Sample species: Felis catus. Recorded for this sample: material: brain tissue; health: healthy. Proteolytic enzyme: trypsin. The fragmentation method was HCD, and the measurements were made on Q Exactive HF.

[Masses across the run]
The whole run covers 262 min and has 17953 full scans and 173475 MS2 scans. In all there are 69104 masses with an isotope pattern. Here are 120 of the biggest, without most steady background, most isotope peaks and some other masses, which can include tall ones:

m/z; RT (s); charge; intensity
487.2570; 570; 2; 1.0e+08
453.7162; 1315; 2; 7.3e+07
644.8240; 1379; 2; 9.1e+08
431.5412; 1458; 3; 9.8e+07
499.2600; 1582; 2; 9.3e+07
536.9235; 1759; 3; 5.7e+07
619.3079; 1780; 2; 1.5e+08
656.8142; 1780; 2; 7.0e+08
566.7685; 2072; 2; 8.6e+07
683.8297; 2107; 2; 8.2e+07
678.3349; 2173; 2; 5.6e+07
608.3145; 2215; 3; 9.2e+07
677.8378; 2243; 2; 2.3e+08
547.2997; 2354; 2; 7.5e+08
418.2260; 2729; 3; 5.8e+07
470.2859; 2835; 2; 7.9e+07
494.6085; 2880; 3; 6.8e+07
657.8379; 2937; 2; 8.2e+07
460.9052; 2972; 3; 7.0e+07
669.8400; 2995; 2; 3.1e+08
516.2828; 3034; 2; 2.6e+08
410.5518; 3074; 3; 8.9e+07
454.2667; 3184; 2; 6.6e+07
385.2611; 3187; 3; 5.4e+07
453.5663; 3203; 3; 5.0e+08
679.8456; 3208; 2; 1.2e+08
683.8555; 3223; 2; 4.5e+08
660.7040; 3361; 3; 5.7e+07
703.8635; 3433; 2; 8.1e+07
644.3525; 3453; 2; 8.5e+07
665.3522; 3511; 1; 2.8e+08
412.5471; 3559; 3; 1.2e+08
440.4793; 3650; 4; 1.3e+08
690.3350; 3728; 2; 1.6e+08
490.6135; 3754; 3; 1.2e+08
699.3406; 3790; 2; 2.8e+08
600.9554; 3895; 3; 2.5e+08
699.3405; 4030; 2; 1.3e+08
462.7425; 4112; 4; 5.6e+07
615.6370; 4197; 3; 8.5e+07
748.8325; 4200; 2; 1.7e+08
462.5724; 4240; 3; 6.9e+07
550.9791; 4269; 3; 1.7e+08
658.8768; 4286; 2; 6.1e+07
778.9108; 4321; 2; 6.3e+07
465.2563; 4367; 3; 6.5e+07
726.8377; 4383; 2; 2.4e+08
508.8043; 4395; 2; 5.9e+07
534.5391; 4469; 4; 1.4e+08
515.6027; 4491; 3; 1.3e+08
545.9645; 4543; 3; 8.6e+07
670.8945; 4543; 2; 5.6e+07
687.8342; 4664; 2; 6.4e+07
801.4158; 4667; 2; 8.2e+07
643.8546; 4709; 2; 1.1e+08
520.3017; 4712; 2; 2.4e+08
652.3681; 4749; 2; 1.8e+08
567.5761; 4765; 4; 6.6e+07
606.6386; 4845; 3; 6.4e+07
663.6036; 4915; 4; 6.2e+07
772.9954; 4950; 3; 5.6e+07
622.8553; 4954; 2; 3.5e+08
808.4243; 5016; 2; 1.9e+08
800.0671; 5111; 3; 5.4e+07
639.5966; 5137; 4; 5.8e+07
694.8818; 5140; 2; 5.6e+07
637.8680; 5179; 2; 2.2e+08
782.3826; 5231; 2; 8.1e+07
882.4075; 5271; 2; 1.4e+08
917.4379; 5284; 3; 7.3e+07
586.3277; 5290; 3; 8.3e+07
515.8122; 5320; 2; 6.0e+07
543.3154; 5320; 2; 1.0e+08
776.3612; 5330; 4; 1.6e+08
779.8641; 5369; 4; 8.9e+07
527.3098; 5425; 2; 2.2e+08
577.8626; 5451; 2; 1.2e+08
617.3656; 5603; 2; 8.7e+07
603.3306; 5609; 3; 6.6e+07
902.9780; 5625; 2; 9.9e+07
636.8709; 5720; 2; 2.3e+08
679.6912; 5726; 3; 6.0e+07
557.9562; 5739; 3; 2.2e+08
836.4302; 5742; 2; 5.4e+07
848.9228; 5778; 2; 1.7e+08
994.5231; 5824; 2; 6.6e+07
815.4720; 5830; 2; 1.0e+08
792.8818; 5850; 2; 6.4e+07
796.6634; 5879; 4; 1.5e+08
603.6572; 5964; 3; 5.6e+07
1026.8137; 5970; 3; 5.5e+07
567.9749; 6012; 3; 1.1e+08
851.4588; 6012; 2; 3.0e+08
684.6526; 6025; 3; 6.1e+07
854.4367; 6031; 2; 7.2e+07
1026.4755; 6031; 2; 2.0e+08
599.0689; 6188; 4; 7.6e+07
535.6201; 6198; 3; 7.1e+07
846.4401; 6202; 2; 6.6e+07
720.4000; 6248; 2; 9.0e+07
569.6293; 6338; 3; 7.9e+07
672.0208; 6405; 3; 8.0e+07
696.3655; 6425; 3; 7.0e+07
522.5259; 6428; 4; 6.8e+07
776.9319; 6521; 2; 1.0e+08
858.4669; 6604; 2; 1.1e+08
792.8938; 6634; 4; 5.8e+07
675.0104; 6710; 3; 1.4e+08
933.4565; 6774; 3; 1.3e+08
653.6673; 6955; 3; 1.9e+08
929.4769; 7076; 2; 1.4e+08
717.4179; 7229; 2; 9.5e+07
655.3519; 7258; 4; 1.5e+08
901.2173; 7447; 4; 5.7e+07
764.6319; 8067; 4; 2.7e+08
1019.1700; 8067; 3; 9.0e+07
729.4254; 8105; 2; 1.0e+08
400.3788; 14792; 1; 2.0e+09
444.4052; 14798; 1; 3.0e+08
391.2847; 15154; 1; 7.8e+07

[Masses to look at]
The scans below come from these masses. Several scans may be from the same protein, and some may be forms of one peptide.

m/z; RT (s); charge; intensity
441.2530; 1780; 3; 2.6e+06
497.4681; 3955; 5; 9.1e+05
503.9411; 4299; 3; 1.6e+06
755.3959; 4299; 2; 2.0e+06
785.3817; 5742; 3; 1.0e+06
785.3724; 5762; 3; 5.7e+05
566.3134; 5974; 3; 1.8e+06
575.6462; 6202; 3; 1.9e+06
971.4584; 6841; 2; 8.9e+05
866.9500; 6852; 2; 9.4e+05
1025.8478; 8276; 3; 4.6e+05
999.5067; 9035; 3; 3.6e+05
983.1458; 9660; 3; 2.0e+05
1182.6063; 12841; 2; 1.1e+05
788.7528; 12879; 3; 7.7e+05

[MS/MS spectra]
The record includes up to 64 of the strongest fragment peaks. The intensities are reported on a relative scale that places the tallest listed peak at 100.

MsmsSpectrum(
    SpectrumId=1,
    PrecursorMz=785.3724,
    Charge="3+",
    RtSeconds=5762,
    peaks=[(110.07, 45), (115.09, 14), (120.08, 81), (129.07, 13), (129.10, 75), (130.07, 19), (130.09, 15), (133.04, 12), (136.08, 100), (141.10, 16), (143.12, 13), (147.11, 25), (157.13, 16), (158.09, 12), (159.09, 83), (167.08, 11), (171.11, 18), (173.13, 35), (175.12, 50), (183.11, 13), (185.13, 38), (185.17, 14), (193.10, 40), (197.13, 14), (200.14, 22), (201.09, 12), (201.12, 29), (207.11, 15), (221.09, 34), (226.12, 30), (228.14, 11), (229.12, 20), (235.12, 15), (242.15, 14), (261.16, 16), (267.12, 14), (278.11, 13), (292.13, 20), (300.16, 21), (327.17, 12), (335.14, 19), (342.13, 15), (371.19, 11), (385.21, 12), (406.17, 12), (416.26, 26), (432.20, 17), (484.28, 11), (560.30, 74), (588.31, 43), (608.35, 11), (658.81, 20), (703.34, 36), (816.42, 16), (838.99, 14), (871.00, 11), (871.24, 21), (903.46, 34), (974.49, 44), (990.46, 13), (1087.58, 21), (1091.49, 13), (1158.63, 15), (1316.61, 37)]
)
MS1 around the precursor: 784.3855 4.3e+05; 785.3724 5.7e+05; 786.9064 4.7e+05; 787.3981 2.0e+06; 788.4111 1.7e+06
Top candidate: GYIWNYGALPQTWEDPC(+57.02)RK - highly likely, 90%
From: inorganic diphosphatase (PPA2, A0ABI7ZF46)
Peak assignments: 136.08 Y immonium, 159.09 W immonium, 129.10 y1-H2O, 560.30 y4, 193.10 a2, 1316.61 y10, 221.09 b2, 147.11 y1, 658.81 y10 2+, 292.13 internal-YGA, 335.14 internal-NYG, 342.13 internal-EDP, 130.09 y1-NH3, 242.15 internal-GAL, 1091.49 y8, 406.17 internal-NYGA, 133.04 C(cam) immonium

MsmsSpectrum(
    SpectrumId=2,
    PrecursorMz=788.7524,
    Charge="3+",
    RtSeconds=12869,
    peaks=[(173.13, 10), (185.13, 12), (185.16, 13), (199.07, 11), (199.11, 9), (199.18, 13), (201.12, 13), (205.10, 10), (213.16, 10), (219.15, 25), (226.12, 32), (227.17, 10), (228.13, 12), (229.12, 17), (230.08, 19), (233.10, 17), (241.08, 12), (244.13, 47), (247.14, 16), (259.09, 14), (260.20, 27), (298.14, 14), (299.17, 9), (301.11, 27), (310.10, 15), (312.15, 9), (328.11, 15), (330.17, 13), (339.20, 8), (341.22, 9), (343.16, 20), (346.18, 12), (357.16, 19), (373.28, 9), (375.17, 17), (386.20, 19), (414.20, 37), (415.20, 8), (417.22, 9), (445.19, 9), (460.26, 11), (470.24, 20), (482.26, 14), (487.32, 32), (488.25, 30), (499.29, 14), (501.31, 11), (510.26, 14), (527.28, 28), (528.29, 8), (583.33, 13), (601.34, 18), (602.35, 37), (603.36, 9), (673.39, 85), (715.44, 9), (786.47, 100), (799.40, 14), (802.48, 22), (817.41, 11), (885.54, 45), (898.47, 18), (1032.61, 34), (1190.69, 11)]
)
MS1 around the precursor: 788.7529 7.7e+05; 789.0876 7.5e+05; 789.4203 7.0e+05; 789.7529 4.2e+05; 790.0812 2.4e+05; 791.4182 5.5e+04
Top candidate: AATMLLDTVEESAFVLADNLLK - almost certain, 99%
From: Adhesion G protein-coupled receptor L3 (ADGRL3, A0ABI7W3K0)
Peak assignments: 786.47 y7, 673.39 y6, 244.13 b3, 885.54 y8, 414.20 internal-LADN, 602.35 y5, 1032.61 y9, 226.12 b3-H2O, 487.32 y4, 488.25 b5, 301.11 internal-ADN, 260.20 y2, 219.15 internal-FV-CO, 343.16 internal-DNL, 470.24 b5-H2O, 357.16 b4-H2O, 230.08 internal-DN, 601.34 b6, 898.47 b9-H2O, 229.12 internal-LD, 375.17 b4, 233.10 internal-TM, 247.14 internal-FV, 259.09 internal-EE, 799.40 b8-H2O, 583.33 b6-H2O, 185.16 internal-VL-CO, 199.18 internal-LL-CO, 330.17 internal-LDT, 201.12 internal-TV, 185.13 internal-LA, 228.13 internal-NL, 241.08 internal-EE-H2O, 346.18 internal-TML, 460.26 a5, 1190.69 y11, 817.41 b8, 213.16 internal-VL, 205.10 internal-TM-CO, 173.13 internal-TV-CO, 227.17 internal-LL, 341.22 internal-NLL, 373.28 y3, 445.19 internal-DTVE, 312.15 internal-LDT-H2O

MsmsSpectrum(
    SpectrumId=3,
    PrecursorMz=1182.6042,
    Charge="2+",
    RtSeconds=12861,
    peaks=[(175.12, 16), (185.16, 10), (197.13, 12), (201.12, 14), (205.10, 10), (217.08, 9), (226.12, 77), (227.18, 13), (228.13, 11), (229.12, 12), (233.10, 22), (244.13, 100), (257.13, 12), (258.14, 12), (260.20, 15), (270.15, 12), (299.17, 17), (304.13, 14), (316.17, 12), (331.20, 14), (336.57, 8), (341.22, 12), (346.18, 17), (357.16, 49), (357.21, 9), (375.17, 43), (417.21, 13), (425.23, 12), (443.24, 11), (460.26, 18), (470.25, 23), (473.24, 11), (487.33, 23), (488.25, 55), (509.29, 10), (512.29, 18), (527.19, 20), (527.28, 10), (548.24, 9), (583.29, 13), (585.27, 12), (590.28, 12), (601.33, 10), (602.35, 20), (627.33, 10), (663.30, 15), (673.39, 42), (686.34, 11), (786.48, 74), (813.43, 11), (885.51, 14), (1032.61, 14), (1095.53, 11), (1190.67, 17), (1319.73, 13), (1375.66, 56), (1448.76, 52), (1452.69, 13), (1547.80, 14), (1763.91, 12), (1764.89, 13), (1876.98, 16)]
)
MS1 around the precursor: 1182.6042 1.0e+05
The same neutral mass as scan 2, at another charge and at about the same time. The peaks in common include that scan's b6, y2, y4, y5, y6, y7, y9 and y11.
Top candidate: AATMLLDTVEESAFVLADNLLK - highly likely, 90%
From: Adhesion G protein-coupled receptor L3 (ADGRL3, A0ABI7W3K0)
Peak assignments: 244.13 b3, 226.12 b3-H2O, 786.48 y7, 488.25 b5, 1448.76 y13, 357.16 b4-H2O, 375.17 b4, 673.39 y6, 487.33 y4, 470.25 b5-H2O, 233.10 internal-TM, 602.35 y5, 460.26 a5, 1190.67 y11, 346.18 internal-TML, 1876.98 y17, 260.20 y2, 304.13 internal-ATM, 1032.61 y9, 201.12 internal-TV, 417.21 internal-ATML, 1319.73 y12, 227.18 internal-LL, 1763.91 y16, 229.12 internal-LD, 341.22 internal-NLL, 228.13 internal-NL, 473.24 internal-MLLD, 205.10 internal-TM-CO, 601.33 b6, 217.08 internal-DT

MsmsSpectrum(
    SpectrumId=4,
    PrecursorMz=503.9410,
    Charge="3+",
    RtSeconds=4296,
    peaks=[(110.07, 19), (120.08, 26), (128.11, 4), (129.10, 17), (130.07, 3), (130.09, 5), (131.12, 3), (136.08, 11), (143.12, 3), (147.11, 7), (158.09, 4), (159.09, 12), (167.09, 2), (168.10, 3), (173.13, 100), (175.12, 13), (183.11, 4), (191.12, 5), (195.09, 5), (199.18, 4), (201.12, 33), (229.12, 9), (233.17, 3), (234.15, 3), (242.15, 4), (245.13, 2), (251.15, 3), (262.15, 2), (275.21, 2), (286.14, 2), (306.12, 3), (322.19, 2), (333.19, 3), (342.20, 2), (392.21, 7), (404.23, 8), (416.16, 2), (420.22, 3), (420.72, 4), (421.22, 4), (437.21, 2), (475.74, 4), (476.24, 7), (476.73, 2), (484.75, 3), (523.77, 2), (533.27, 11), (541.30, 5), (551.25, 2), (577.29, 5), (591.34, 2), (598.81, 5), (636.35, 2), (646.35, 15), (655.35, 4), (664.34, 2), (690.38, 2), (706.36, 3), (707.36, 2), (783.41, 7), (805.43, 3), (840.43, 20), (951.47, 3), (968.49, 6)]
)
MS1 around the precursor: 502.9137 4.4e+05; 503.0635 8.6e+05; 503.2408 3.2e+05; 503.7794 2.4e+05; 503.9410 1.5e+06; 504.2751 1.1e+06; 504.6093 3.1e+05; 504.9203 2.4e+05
Top candidate: SLLDLQGHLEAASR - almost certain, 99%
From: RAB11 family interacting protein 5 (RAB11FIP5, A0ABI7XL84)
Peak assignments: 173.13 a2, 201.12 b2, 840.43 y8, 110.07 H immonium, 646.35 y6, 175.12 y1, 533.27 y5, 229.12 internal-LD, 404.23 y4, 392.21 y7 2+, 476.24 y9-NH3 2+, 783.41 y7, 968.49 y9, 598.81 y11 2+, 541.30 y10 2+, 195.09 internal-GH, 183.11 b2-H2O, 475.74 y9-H2O 2+, 420.72 y8 2+, 242.15 internal-LQ, 655.35 y12 2+, 158.09 y1-NH3, 484.75 y9 2+, 251.15 internal-HL, 333.19 y3, 951.47 y9-NH3, 342.20 internal-LLD, 437.21 internal-GHLE, 262.15 y2, 167.09 internal-GH-CO, 245.13 y2-NH3

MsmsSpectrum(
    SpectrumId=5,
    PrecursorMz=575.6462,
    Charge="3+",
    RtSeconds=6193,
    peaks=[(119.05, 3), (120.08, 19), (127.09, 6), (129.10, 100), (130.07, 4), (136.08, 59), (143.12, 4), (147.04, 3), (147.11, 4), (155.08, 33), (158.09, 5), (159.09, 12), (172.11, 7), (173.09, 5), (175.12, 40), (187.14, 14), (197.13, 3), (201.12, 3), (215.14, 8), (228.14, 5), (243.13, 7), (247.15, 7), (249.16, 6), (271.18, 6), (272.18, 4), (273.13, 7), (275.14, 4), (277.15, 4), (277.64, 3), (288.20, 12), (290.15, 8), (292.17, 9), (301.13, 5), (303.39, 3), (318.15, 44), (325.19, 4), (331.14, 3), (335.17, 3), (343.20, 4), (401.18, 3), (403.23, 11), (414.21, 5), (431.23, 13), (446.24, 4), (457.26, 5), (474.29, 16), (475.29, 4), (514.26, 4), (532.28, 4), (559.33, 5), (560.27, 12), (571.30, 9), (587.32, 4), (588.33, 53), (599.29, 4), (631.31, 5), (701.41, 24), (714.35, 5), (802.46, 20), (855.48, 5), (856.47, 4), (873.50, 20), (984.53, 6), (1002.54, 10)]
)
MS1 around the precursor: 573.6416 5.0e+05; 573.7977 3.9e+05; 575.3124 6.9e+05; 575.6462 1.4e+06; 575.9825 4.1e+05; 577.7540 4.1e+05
Top candidate: YKPGYLEATLNWLR isolated at M+1 - almost certain, 99%
From: inorganic diphosphatase (PPA2, A0ABI7ZF46)
Peak assignments: 136.08 Y immonium, 588.33 y4, 318.15 internal-PGY, 175.12 y1, 155.08 internal-PG, 701.41 y5, 873.50 y7, 802.46 y6, 187.14 internal-TL-CO, 431.23 internal-PGYL, 560.27 internal-PGYLE, 288.20 y2, 159.09 W immonium, 1002.54 y8, 571.30 y4-NH3, 292.17 b2, 215.14 internal-TL, 243.13 internal-LE, 273.13 internal-NW-CO, 249.16 internal-YL-CO, 127.09 internal-PG-CO, 984.53 y8-H2O, 271.18 y2-NH3, 228.14 internal-LN, 158.09 y1-NH3, 301.13 internal-NW, 855.48 y7-H2O, 631.31 internal-PGYLEA, 173.09 internal-AT, 414.21 internal-LNW, 457.26 y3-NH3, 446.24 b4, 275.14 b2-NH3, 856.47 y7-NH3, 277.15 internal-YL, 197.13 internal-TL-H2O

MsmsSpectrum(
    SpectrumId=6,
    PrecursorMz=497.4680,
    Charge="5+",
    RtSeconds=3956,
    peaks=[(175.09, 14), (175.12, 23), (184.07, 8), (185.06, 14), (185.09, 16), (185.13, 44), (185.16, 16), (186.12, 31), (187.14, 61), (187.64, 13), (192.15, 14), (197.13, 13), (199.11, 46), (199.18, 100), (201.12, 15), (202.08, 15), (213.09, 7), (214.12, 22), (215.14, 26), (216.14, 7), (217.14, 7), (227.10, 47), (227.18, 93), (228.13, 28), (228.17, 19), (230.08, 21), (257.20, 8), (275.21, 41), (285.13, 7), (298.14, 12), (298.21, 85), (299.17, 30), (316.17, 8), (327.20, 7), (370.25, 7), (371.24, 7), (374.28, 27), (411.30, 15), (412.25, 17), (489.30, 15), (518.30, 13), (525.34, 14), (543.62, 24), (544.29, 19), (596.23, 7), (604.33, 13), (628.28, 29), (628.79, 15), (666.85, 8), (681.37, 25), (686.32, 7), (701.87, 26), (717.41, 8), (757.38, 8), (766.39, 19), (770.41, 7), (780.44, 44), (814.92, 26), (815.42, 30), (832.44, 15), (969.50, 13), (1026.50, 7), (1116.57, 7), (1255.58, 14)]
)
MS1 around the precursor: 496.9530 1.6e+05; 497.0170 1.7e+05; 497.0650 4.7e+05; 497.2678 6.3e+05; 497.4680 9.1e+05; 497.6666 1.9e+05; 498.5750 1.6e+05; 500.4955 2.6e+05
Top candidate: IIAINVNDPEASKFHDIDDVKK isolated at M+2 - highly likely, 85%; or IIAINVN(+0.98)DPEASKFHDIDDVKK isolated at M+1 - less likely, 10%
From: inorganic diphosphatase (PPA2, A0ABI7ZF46)
Peak assignments for the leading candidate: 199.18 a2, 227.18 b2, 298.21 b3, 227.10 internal-PE, 199.11 internal-PE-CO, 185.13 internal-IA, 275.21 y2, 186.12 internal-NV-CO, 299.17 internal-AIN, 815.42 y7-NH3, 228.13 internal-IN, 374.28 y3, 701.87 y12 2+, 814.92 y14 2+, 543.62 y14 3+, 214.12 internal-NV, 230.08 internal-ND, 766.39 y13 2+, 412.25 internal-IAIN, 185.09 internal-DP-CO, 832.44 y7, 202.08 internal-ND-CO, 489.30 y4, 411.30 b4, 525.34 b5, 187.64 y3 2+, 969.50 y8, 604.33 y5, 298.14 internal-PEA, 717.41 y6, 257.20 y2-H2O, 757.38 y13-H2O 2+, 216.14 internal-SK, 1116.57 y9, 285.13 internal-FH, 327.20 internal-INV, 213.09 internal-DP

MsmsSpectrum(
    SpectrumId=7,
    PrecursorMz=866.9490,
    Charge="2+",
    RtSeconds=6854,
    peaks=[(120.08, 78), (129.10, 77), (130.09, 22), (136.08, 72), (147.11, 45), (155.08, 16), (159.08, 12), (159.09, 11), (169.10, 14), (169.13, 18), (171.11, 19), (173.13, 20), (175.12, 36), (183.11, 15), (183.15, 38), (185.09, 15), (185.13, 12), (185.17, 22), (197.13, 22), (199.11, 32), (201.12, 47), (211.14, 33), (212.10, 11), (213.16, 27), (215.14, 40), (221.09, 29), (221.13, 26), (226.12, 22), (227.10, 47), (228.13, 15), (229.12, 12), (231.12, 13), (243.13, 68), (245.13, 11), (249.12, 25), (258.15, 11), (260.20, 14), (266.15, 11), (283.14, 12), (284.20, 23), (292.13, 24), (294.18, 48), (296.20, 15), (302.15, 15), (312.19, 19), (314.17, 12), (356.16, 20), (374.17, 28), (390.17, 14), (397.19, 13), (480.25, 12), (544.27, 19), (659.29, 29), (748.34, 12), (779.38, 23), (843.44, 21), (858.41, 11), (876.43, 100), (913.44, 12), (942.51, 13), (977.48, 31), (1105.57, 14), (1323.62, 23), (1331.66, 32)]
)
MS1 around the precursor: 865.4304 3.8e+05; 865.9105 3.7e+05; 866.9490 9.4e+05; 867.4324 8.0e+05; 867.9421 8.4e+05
Top candidate: ELMVALVTPPAMFDAK - almost certain, 98%
From: Annexin (ANXA3, A0ABI7Z9A7)
Peak assignments: 876.43 y8, 120.08 F immonium, 129.10 y1-H2O, 243.13 b2, 201.12 y2-NH3, 147.11 y1, 215.14 a2, 977.48 y9, 659.29 internal-PPAMFD, 374.17 b3, 284.20 internal-VAL, 779.38 y7, 130.09 y1-NH3, 356.16 b3-H2O, 302.15 internal-MVA, 397.19 internal-PPAM, 480.25 y4, 858.41 y8-H2O, 266.15 internal-PPA
Further peaks fit a co-eluting peptide: ISLSPEYVFSVSTFR/2 at m/z 866.44, with 175.12 y1, 843.44 y7, 942.51 y8, 1105.57 y9, 1331.66 y11

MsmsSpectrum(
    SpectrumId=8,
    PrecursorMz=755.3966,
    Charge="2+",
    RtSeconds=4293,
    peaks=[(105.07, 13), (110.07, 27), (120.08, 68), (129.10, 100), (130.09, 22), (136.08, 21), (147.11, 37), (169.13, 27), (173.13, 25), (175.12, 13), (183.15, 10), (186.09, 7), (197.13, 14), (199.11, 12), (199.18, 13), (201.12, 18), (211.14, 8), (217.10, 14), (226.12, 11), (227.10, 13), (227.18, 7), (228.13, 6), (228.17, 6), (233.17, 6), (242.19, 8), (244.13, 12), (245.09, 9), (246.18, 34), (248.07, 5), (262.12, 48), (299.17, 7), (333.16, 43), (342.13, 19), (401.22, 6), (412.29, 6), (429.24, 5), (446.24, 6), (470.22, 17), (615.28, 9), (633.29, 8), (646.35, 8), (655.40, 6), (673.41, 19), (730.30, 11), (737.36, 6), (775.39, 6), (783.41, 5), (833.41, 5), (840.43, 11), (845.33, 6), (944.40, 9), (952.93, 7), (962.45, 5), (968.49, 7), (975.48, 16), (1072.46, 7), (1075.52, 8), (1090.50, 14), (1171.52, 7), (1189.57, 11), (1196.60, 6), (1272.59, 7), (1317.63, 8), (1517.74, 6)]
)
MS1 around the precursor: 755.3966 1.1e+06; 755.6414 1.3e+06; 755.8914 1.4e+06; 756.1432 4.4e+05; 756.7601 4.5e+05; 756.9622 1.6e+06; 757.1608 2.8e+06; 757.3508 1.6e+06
The same neutral mass as scan 4, in a different charge state and at about the same time. The peaks in common include scan 4's b2, y1, y6, y7, y8 and y9.
Top candidate: SLLDLQGHLEAASR - highly likely, 90%
From: RAB11 family interacting protein 5 (RAB11FIP5, A0ABI7XL84)
Peak assignments: 110.07 H immonium, 173.13 a2, 201.12 b2, 175.12 y1, 840.43 y8, 646.35 y6, 968.49 y9, 1196.60 y11, 429.24 b4, 783.41 y7

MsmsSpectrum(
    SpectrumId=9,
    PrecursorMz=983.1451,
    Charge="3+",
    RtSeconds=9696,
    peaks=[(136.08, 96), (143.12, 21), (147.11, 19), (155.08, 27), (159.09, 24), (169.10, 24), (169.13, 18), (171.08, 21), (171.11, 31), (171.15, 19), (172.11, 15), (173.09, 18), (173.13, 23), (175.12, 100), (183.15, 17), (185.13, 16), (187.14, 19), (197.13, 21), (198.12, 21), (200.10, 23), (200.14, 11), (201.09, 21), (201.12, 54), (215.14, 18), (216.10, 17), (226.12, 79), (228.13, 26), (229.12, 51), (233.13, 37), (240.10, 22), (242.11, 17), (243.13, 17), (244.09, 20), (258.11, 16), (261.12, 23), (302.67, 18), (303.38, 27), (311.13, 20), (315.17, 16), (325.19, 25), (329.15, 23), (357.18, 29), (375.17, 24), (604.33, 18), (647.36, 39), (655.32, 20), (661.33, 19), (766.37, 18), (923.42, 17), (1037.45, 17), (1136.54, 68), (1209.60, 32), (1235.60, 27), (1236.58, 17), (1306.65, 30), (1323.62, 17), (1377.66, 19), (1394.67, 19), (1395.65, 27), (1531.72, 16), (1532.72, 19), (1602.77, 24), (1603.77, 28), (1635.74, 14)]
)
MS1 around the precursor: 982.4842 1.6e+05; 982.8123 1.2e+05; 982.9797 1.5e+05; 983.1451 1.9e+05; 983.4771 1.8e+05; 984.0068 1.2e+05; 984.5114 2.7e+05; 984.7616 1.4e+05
Top candidate: VEQAEFSDLNLVAHANGGFSVDMEVLR - highly likely, 90%
From: Synapsin-1 (SYN1, A0ABI7VZJ9)
Peak assignments: 175.12 y1, 201.12 a2, 229.12 b2, 647.36 y5, 1209.60 y11, 357.18 b3, 1603.77 y15 isotope, 1602.77 y15, 329.15 internal-EQA, 311.13 internal-EQA-H2O, 1394.67 y13, 1532.72 y14 isotope, 1377.66 y13-NH3, 766.37 y14 2+, 1323.62 y12, 1531.72 y14

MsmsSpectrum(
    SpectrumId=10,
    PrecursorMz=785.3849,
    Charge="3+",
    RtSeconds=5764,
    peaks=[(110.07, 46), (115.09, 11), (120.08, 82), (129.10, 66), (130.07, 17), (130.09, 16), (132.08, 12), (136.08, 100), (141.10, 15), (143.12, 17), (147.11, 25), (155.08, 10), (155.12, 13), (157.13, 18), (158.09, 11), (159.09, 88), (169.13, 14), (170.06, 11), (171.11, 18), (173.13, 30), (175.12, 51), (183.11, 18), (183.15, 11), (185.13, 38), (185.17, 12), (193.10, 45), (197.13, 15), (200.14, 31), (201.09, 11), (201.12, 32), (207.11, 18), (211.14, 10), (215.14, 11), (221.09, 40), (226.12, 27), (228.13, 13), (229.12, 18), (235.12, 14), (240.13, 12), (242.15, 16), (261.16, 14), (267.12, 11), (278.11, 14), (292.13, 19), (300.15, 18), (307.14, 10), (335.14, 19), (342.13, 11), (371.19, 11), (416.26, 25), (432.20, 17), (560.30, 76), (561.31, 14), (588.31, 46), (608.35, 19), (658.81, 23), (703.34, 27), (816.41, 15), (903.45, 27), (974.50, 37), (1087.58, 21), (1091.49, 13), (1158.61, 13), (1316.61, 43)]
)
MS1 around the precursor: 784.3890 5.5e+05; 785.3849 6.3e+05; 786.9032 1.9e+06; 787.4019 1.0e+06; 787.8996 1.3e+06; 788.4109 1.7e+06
The same precursor as scan 1 and at about the same time. The peaks in common include scan 1's b2, y1, y4, y8, y10 and y10 2+.
Top candidate: GYIWNYGALPQTWEDPC(+57.02)RK - highly likely, 90%
From: inorganic diphosphatase (PPA2, A0ABI7ZF46)
Peak assignments: 136.08 Y immonium, 159.09 W immonium, 560.30 y4, 129.10 y1-H2O, 193.10 a2, 1316.61 y10, 221.09 b2, 147.11 y1, 658.81 y10 2+, 335.14 internal-NYG, 292.13 internal-YGA, 130.09 y1-NH3, 242.15 internal-GAL, 1091.49 y8, 342.13 internal-EDP

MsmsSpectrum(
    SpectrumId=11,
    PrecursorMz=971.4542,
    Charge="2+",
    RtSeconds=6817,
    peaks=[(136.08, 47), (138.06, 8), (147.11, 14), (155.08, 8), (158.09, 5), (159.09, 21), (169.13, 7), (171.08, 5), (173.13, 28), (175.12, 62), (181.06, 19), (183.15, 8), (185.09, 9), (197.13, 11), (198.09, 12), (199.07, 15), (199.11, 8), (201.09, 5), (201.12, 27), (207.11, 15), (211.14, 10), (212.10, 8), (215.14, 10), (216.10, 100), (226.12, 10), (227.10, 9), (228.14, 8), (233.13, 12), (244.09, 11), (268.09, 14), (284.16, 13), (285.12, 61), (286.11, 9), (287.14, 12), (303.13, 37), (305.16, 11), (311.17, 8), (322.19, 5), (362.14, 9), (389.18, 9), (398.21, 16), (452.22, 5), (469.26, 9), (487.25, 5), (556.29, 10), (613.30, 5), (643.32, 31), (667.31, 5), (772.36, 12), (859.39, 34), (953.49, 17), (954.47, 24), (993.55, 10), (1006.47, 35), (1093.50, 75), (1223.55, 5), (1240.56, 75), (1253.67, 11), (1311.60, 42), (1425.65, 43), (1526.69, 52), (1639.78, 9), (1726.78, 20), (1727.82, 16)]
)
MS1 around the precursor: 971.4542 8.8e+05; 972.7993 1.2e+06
Top candidate: SQSLTNAFSFSESSFFR - almost certain, 99%
From: Synapsin II (SYN2, A0ABI7WQ52)
Peak assignments: 216.10 b2, 1240.56 y10, 1093.50 y9, 175.12 y1, 285.12 b3-H2O, 1526.69 y13, 1425.65 y12, 1311.60 y11, 303.13 b3, 1006.47 y8, 859.39 y7, 643.32 y5, 173.13 internal-SL-CO, 201.12 internal-SL, 398.21 b4-H2O, 199.07 b2-NH3, 287.14 internal-TNA, 772.36 y6, 198.09 b2-H2O, 197.13 internal-LT-H2O, 305.16 y2-NH3, 556.29 y4, 215.14 internal-LT, 286.11 b3-NH3, 1639.78 y14, 469.26 y3, 158.09 y1-NH3, 613.30 b6-H2O, 322.19 y2

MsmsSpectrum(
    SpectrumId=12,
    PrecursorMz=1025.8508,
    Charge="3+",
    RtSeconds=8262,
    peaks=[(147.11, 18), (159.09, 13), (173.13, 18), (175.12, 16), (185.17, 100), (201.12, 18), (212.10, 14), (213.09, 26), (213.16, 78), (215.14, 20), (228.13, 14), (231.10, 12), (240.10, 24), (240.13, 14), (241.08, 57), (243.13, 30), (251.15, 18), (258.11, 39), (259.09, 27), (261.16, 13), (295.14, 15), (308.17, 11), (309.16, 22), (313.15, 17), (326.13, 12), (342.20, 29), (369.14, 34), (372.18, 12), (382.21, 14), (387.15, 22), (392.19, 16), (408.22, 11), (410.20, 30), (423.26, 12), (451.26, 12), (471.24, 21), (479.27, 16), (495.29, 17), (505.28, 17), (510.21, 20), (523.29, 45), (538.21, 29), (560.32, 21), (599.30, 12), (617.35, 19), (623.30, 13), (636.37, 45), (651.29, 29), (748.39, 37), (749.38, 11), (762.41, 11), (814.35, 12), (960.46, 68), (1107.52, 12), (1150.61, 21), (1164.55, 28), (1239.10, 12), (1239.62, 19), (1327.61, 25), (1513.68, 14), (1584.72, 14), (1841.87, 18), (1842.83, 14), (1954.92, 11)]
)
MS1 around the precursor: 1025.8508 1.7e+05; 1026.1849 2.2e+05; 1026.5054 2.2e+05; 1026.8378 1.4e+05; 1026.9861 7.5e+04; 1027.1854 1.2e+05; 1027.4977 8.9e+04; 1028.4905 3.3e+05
Top candidate: VLEEQPPNTLIGSLAADYGFPDMGHLYK - almost certain, 99%
From: Cadherin domain-containing protein (PCDH1, A0ABI8AH08)
Peak assignments: 185.17 a2, 213.16 b2, 960.46 y8, 636.37 internal-PPNTLI, 523.29 internal-PPNTL, 258.11 internal-AAD, 748.39 y6, 369.14 internal-EEQ-H2O, 410.20 internal-PPNT, 342.20 b3, 651.29 internal-PDMGHL, 538.21 internal-PDMGH, 1164.55 y10, 1327.61 y11, 309.16 internal-PPN, 387.15 internal-EEQ, 471.24 b4, 560.32 y4, 617.35 y5, 1841.87 y17, 147.11 y1, 313.15 internal-PNT, 295.14 internal-PNT-H2O, 1584.72 y14, 1513.68 y13, 1107.52 y9, 599.30 b5, 1239.10 y23 2+, 372.18 internal-LEE, 326.13 internal-MGH, 423.26 y3, 1954.92 y18, 308.17 internal-GHL

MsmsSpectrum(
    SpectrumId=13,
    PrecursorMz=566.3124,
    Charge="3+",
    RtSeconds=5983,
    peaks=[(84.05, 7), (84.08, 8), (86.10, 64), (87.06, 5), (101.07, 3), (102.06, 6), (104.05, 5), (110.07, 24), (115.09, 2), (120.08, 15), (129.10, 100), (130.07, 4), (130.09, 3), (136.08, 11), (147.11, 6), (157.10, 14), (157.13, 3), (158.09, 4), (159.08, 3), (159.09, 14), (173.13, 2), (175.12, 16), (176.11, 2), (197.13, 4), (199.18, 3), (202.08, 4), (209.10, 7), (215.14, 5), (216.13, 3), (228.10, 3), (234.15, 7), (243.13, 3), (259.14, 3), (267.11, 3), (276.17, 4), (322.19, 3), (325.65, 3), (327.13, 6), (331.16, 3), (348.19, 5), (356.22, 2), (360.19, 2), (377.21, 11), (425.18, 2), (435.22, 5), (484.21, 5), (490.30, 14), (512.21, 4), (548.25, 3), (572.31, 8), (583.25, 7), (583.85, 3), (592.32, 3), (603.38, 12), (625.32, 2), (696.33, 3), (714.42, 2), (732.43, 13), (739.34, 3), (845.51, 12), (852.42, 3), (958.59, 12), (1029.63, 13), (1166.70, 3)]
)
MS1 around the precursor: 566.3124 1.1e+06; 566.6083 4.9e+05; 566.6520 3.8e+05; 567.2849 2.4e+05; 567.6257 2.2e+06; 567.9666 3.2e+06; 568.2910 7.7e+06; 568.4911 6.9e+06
Top candidate: GVGTSEHALIEILTTR - almost certain, 99%
From: Annexin (ANXA3, A0ABI7Z9A7)
Peak assignments: 129.10 a2, 86.10 L/I immonium, 110.07 H immonium, 175.12 y1, 157.10 b2, 490.30 y4, 732.43 y6, 1029.63 y9, 958.59 y8, 603.38 y5, 845.51 y7, 377.21 y3, 209.10 internal-HA, 84.05 E-H2O immonium, 102.06 E immonium, 215.14 internal-LT, 158.09 y1-NH3, 276.17 y2, 197.13 internal-LT-H2O, 583.85 y10 2+, 243.13 internal-IE, 852.42 b9, 325.65 b7-H2O 2+, 322.19 internal-HAL, 159.08 internal-GT, 259.14 y2-NH3, 267.11 internal-EH, 739.34 b8, 1166.70 y10, 360.19 y3-NH3, 356.22 internal-LIE, 425.18 internal-SEHA, 714.42 y6-H2O

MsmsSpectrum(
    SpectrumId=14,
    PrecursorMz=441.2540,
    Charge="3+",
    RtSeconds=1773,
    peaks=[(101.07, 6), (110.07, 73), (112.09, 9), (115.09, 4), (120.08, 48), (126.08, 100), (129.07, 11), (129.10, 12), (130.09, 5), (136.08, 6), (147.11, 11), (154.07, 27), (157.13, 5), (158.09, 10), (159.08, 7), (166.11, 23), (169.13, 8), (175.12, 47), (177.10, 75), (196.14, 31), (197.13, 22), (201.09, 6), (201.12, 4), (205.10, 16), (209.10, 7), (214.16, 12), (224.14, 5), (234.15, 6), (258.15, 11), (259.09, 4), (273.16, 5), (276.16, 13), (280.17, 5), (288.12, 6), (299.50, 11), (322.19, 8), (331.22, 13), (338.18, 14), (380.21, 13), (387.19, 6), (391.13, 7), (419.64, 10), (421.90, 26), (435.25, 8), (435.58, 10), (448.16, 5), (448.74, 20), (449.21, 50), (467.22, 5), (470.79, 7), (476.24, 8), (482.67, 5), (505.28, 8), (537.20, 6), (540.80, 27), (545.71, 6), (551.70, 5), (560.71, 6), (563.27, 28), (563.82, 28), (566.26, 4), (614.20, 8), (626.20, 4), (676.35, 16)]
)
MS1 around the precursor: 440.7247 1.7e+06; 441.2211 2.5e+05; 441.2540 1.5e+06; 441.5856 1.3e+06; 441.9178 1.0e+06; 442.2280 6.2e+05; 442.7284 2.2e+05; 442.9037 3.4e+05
Top candidate: QIALHAELDRR - almost certain, 99%
From: Adaptor protein, phosphotyrosine interacting with PH domain and leucine zipper 1 (APPL1, A0ABI7ZPM7)
Peak assignments: 110.07 H immonium, 175.12 y1, 540.80 y9 2+, 166.11 y2 2+, 448.74 y7 2+, 331.22 y2, 380.21 y6 2+, 214.16 a2, 435.58 p-NH3 3+, 158.09 y1-NH3, 112.09 R-NH3 immonium, 435.25 p-H2O 3+, 322.19 internal-ALH, 505.28 y8 2+, 101.07 a1, 273.16 b5-H2O 2+, 280.17 y4 2+, 224.14 b2-H2O

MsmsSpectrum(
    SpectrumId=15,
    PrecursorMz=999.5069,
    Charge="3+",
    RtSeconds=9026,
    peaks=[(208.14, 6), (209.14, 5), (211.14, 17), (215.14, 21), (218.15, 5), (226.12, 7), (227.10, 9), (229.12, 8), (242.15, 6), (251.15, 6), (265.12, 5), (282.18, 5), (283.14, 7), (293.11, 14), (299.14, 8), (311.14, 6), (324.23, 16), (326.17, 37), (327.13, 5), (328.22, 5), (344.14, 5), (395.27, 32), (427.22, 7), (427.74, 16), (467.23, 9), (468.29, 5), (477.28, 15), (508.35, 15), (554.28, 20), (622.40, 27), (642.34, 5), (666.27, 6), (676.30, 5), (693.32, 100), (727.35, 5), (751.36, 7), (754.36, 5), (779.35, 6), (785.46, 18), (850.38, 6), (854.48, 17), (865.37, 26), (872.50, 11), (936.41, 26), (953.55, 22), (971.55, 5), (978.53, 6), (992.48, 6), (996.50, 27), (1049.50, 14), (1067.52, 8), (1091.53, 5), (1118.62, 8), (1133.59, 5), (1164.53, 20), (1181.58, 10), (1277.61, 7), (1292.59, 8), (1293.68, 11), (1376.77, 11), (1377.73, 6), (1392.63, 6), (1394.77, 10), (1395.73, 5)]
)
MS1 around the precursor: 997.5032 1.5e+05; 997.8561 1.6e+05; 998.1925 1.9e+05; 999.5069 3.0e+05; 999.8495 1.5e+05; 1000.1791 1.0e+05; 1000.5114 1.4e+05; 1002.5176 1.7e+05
Top candidate: TLLETLLGHSLDTPLDIDIAGDPEYER - highly likely, 90%
From: Cadherin domain-containing protein (PCDH1, A0ABI8AH08)
Peak assignments: 693.32 y5, 326.17 internal-PLD, 936.41 y8, 865.37 y7, 215.14 b2, 554.28 internal-PLDID, 1164.53 y10, 1049.50 y9, 1394.77 b13, 467.23 y3, 427.22 internal-LDTP, 1277.61 y11, 1392.63 y12, 242.15 internal-IAG, 344.14 internal-DID, 676.30 y5-NH3, 328.22 b3

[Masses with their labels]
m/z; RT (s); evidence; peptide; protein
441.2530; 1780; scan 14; QIALHAELDRR; APPL1
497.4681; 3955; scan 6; IIAINVNDPEASKFHDIDDVKK isolated at M+2; PPA2
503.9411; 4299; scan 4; SLLDLQGHLEAASR; RAB11FIP5
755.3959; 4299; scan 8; SLLDLQGHLEAASR; RAB11FIP5
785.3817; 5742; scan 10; GYIWNYGALPQTWEDPC(+57.02)RK; PPA2
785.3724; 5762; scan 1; GYIWNYGALPQTWEDPC(+57.02)RK; PPA2
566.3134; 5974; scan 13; GVGTSEHALIEILTTR; ANXA3
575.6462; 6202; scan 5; YKPGYLEATLNWLR isolated at M+1; PPA2
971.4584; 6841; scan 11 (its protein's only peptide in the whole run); SQSLTNAFSFSESSFFR; SYN2 (rests on one peptide)
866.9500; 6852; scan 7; ELMVALVTPPAMFDAK; ANXA3
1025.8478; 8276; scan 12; VLEEQPPNTLIGSLAADYGFPDMGHLYK; PCDH1
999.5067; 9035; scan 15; TLLETLLGHSLDTPLDIDIAGDPEYER; PCDH1
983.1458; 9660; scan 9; VEQAEFSDLNLVAHANGGFSVDMEVLR; SYN1
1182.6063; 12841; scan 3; AATMLLDTVEESAFVLADNLLK; ADGRL3
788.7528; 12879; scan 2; AATMLLDTVEESAFVLADNLLK; ADGRL3

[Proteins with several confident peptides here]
- Scans 1, 5, 6 and 10: 3 peptides of inorganic diphosphatase (PPA2, A0ABI7ZF46). These scans cover residues 143-161 and 210-245 of its 342 residues.
- Scans 7 and 13: 2 peptides of Annexin (ANXA3, A0ABI7Z9A7). These scans cover residues 228-243 and 251-266 of its 469 residues.
- Scans 12 and 15: 2 peptides of Cadherin domain-containing protein (PCDH1, A0ABI8AH08). These scans cover residues 64-91 and 820-846 of its 1237 residues.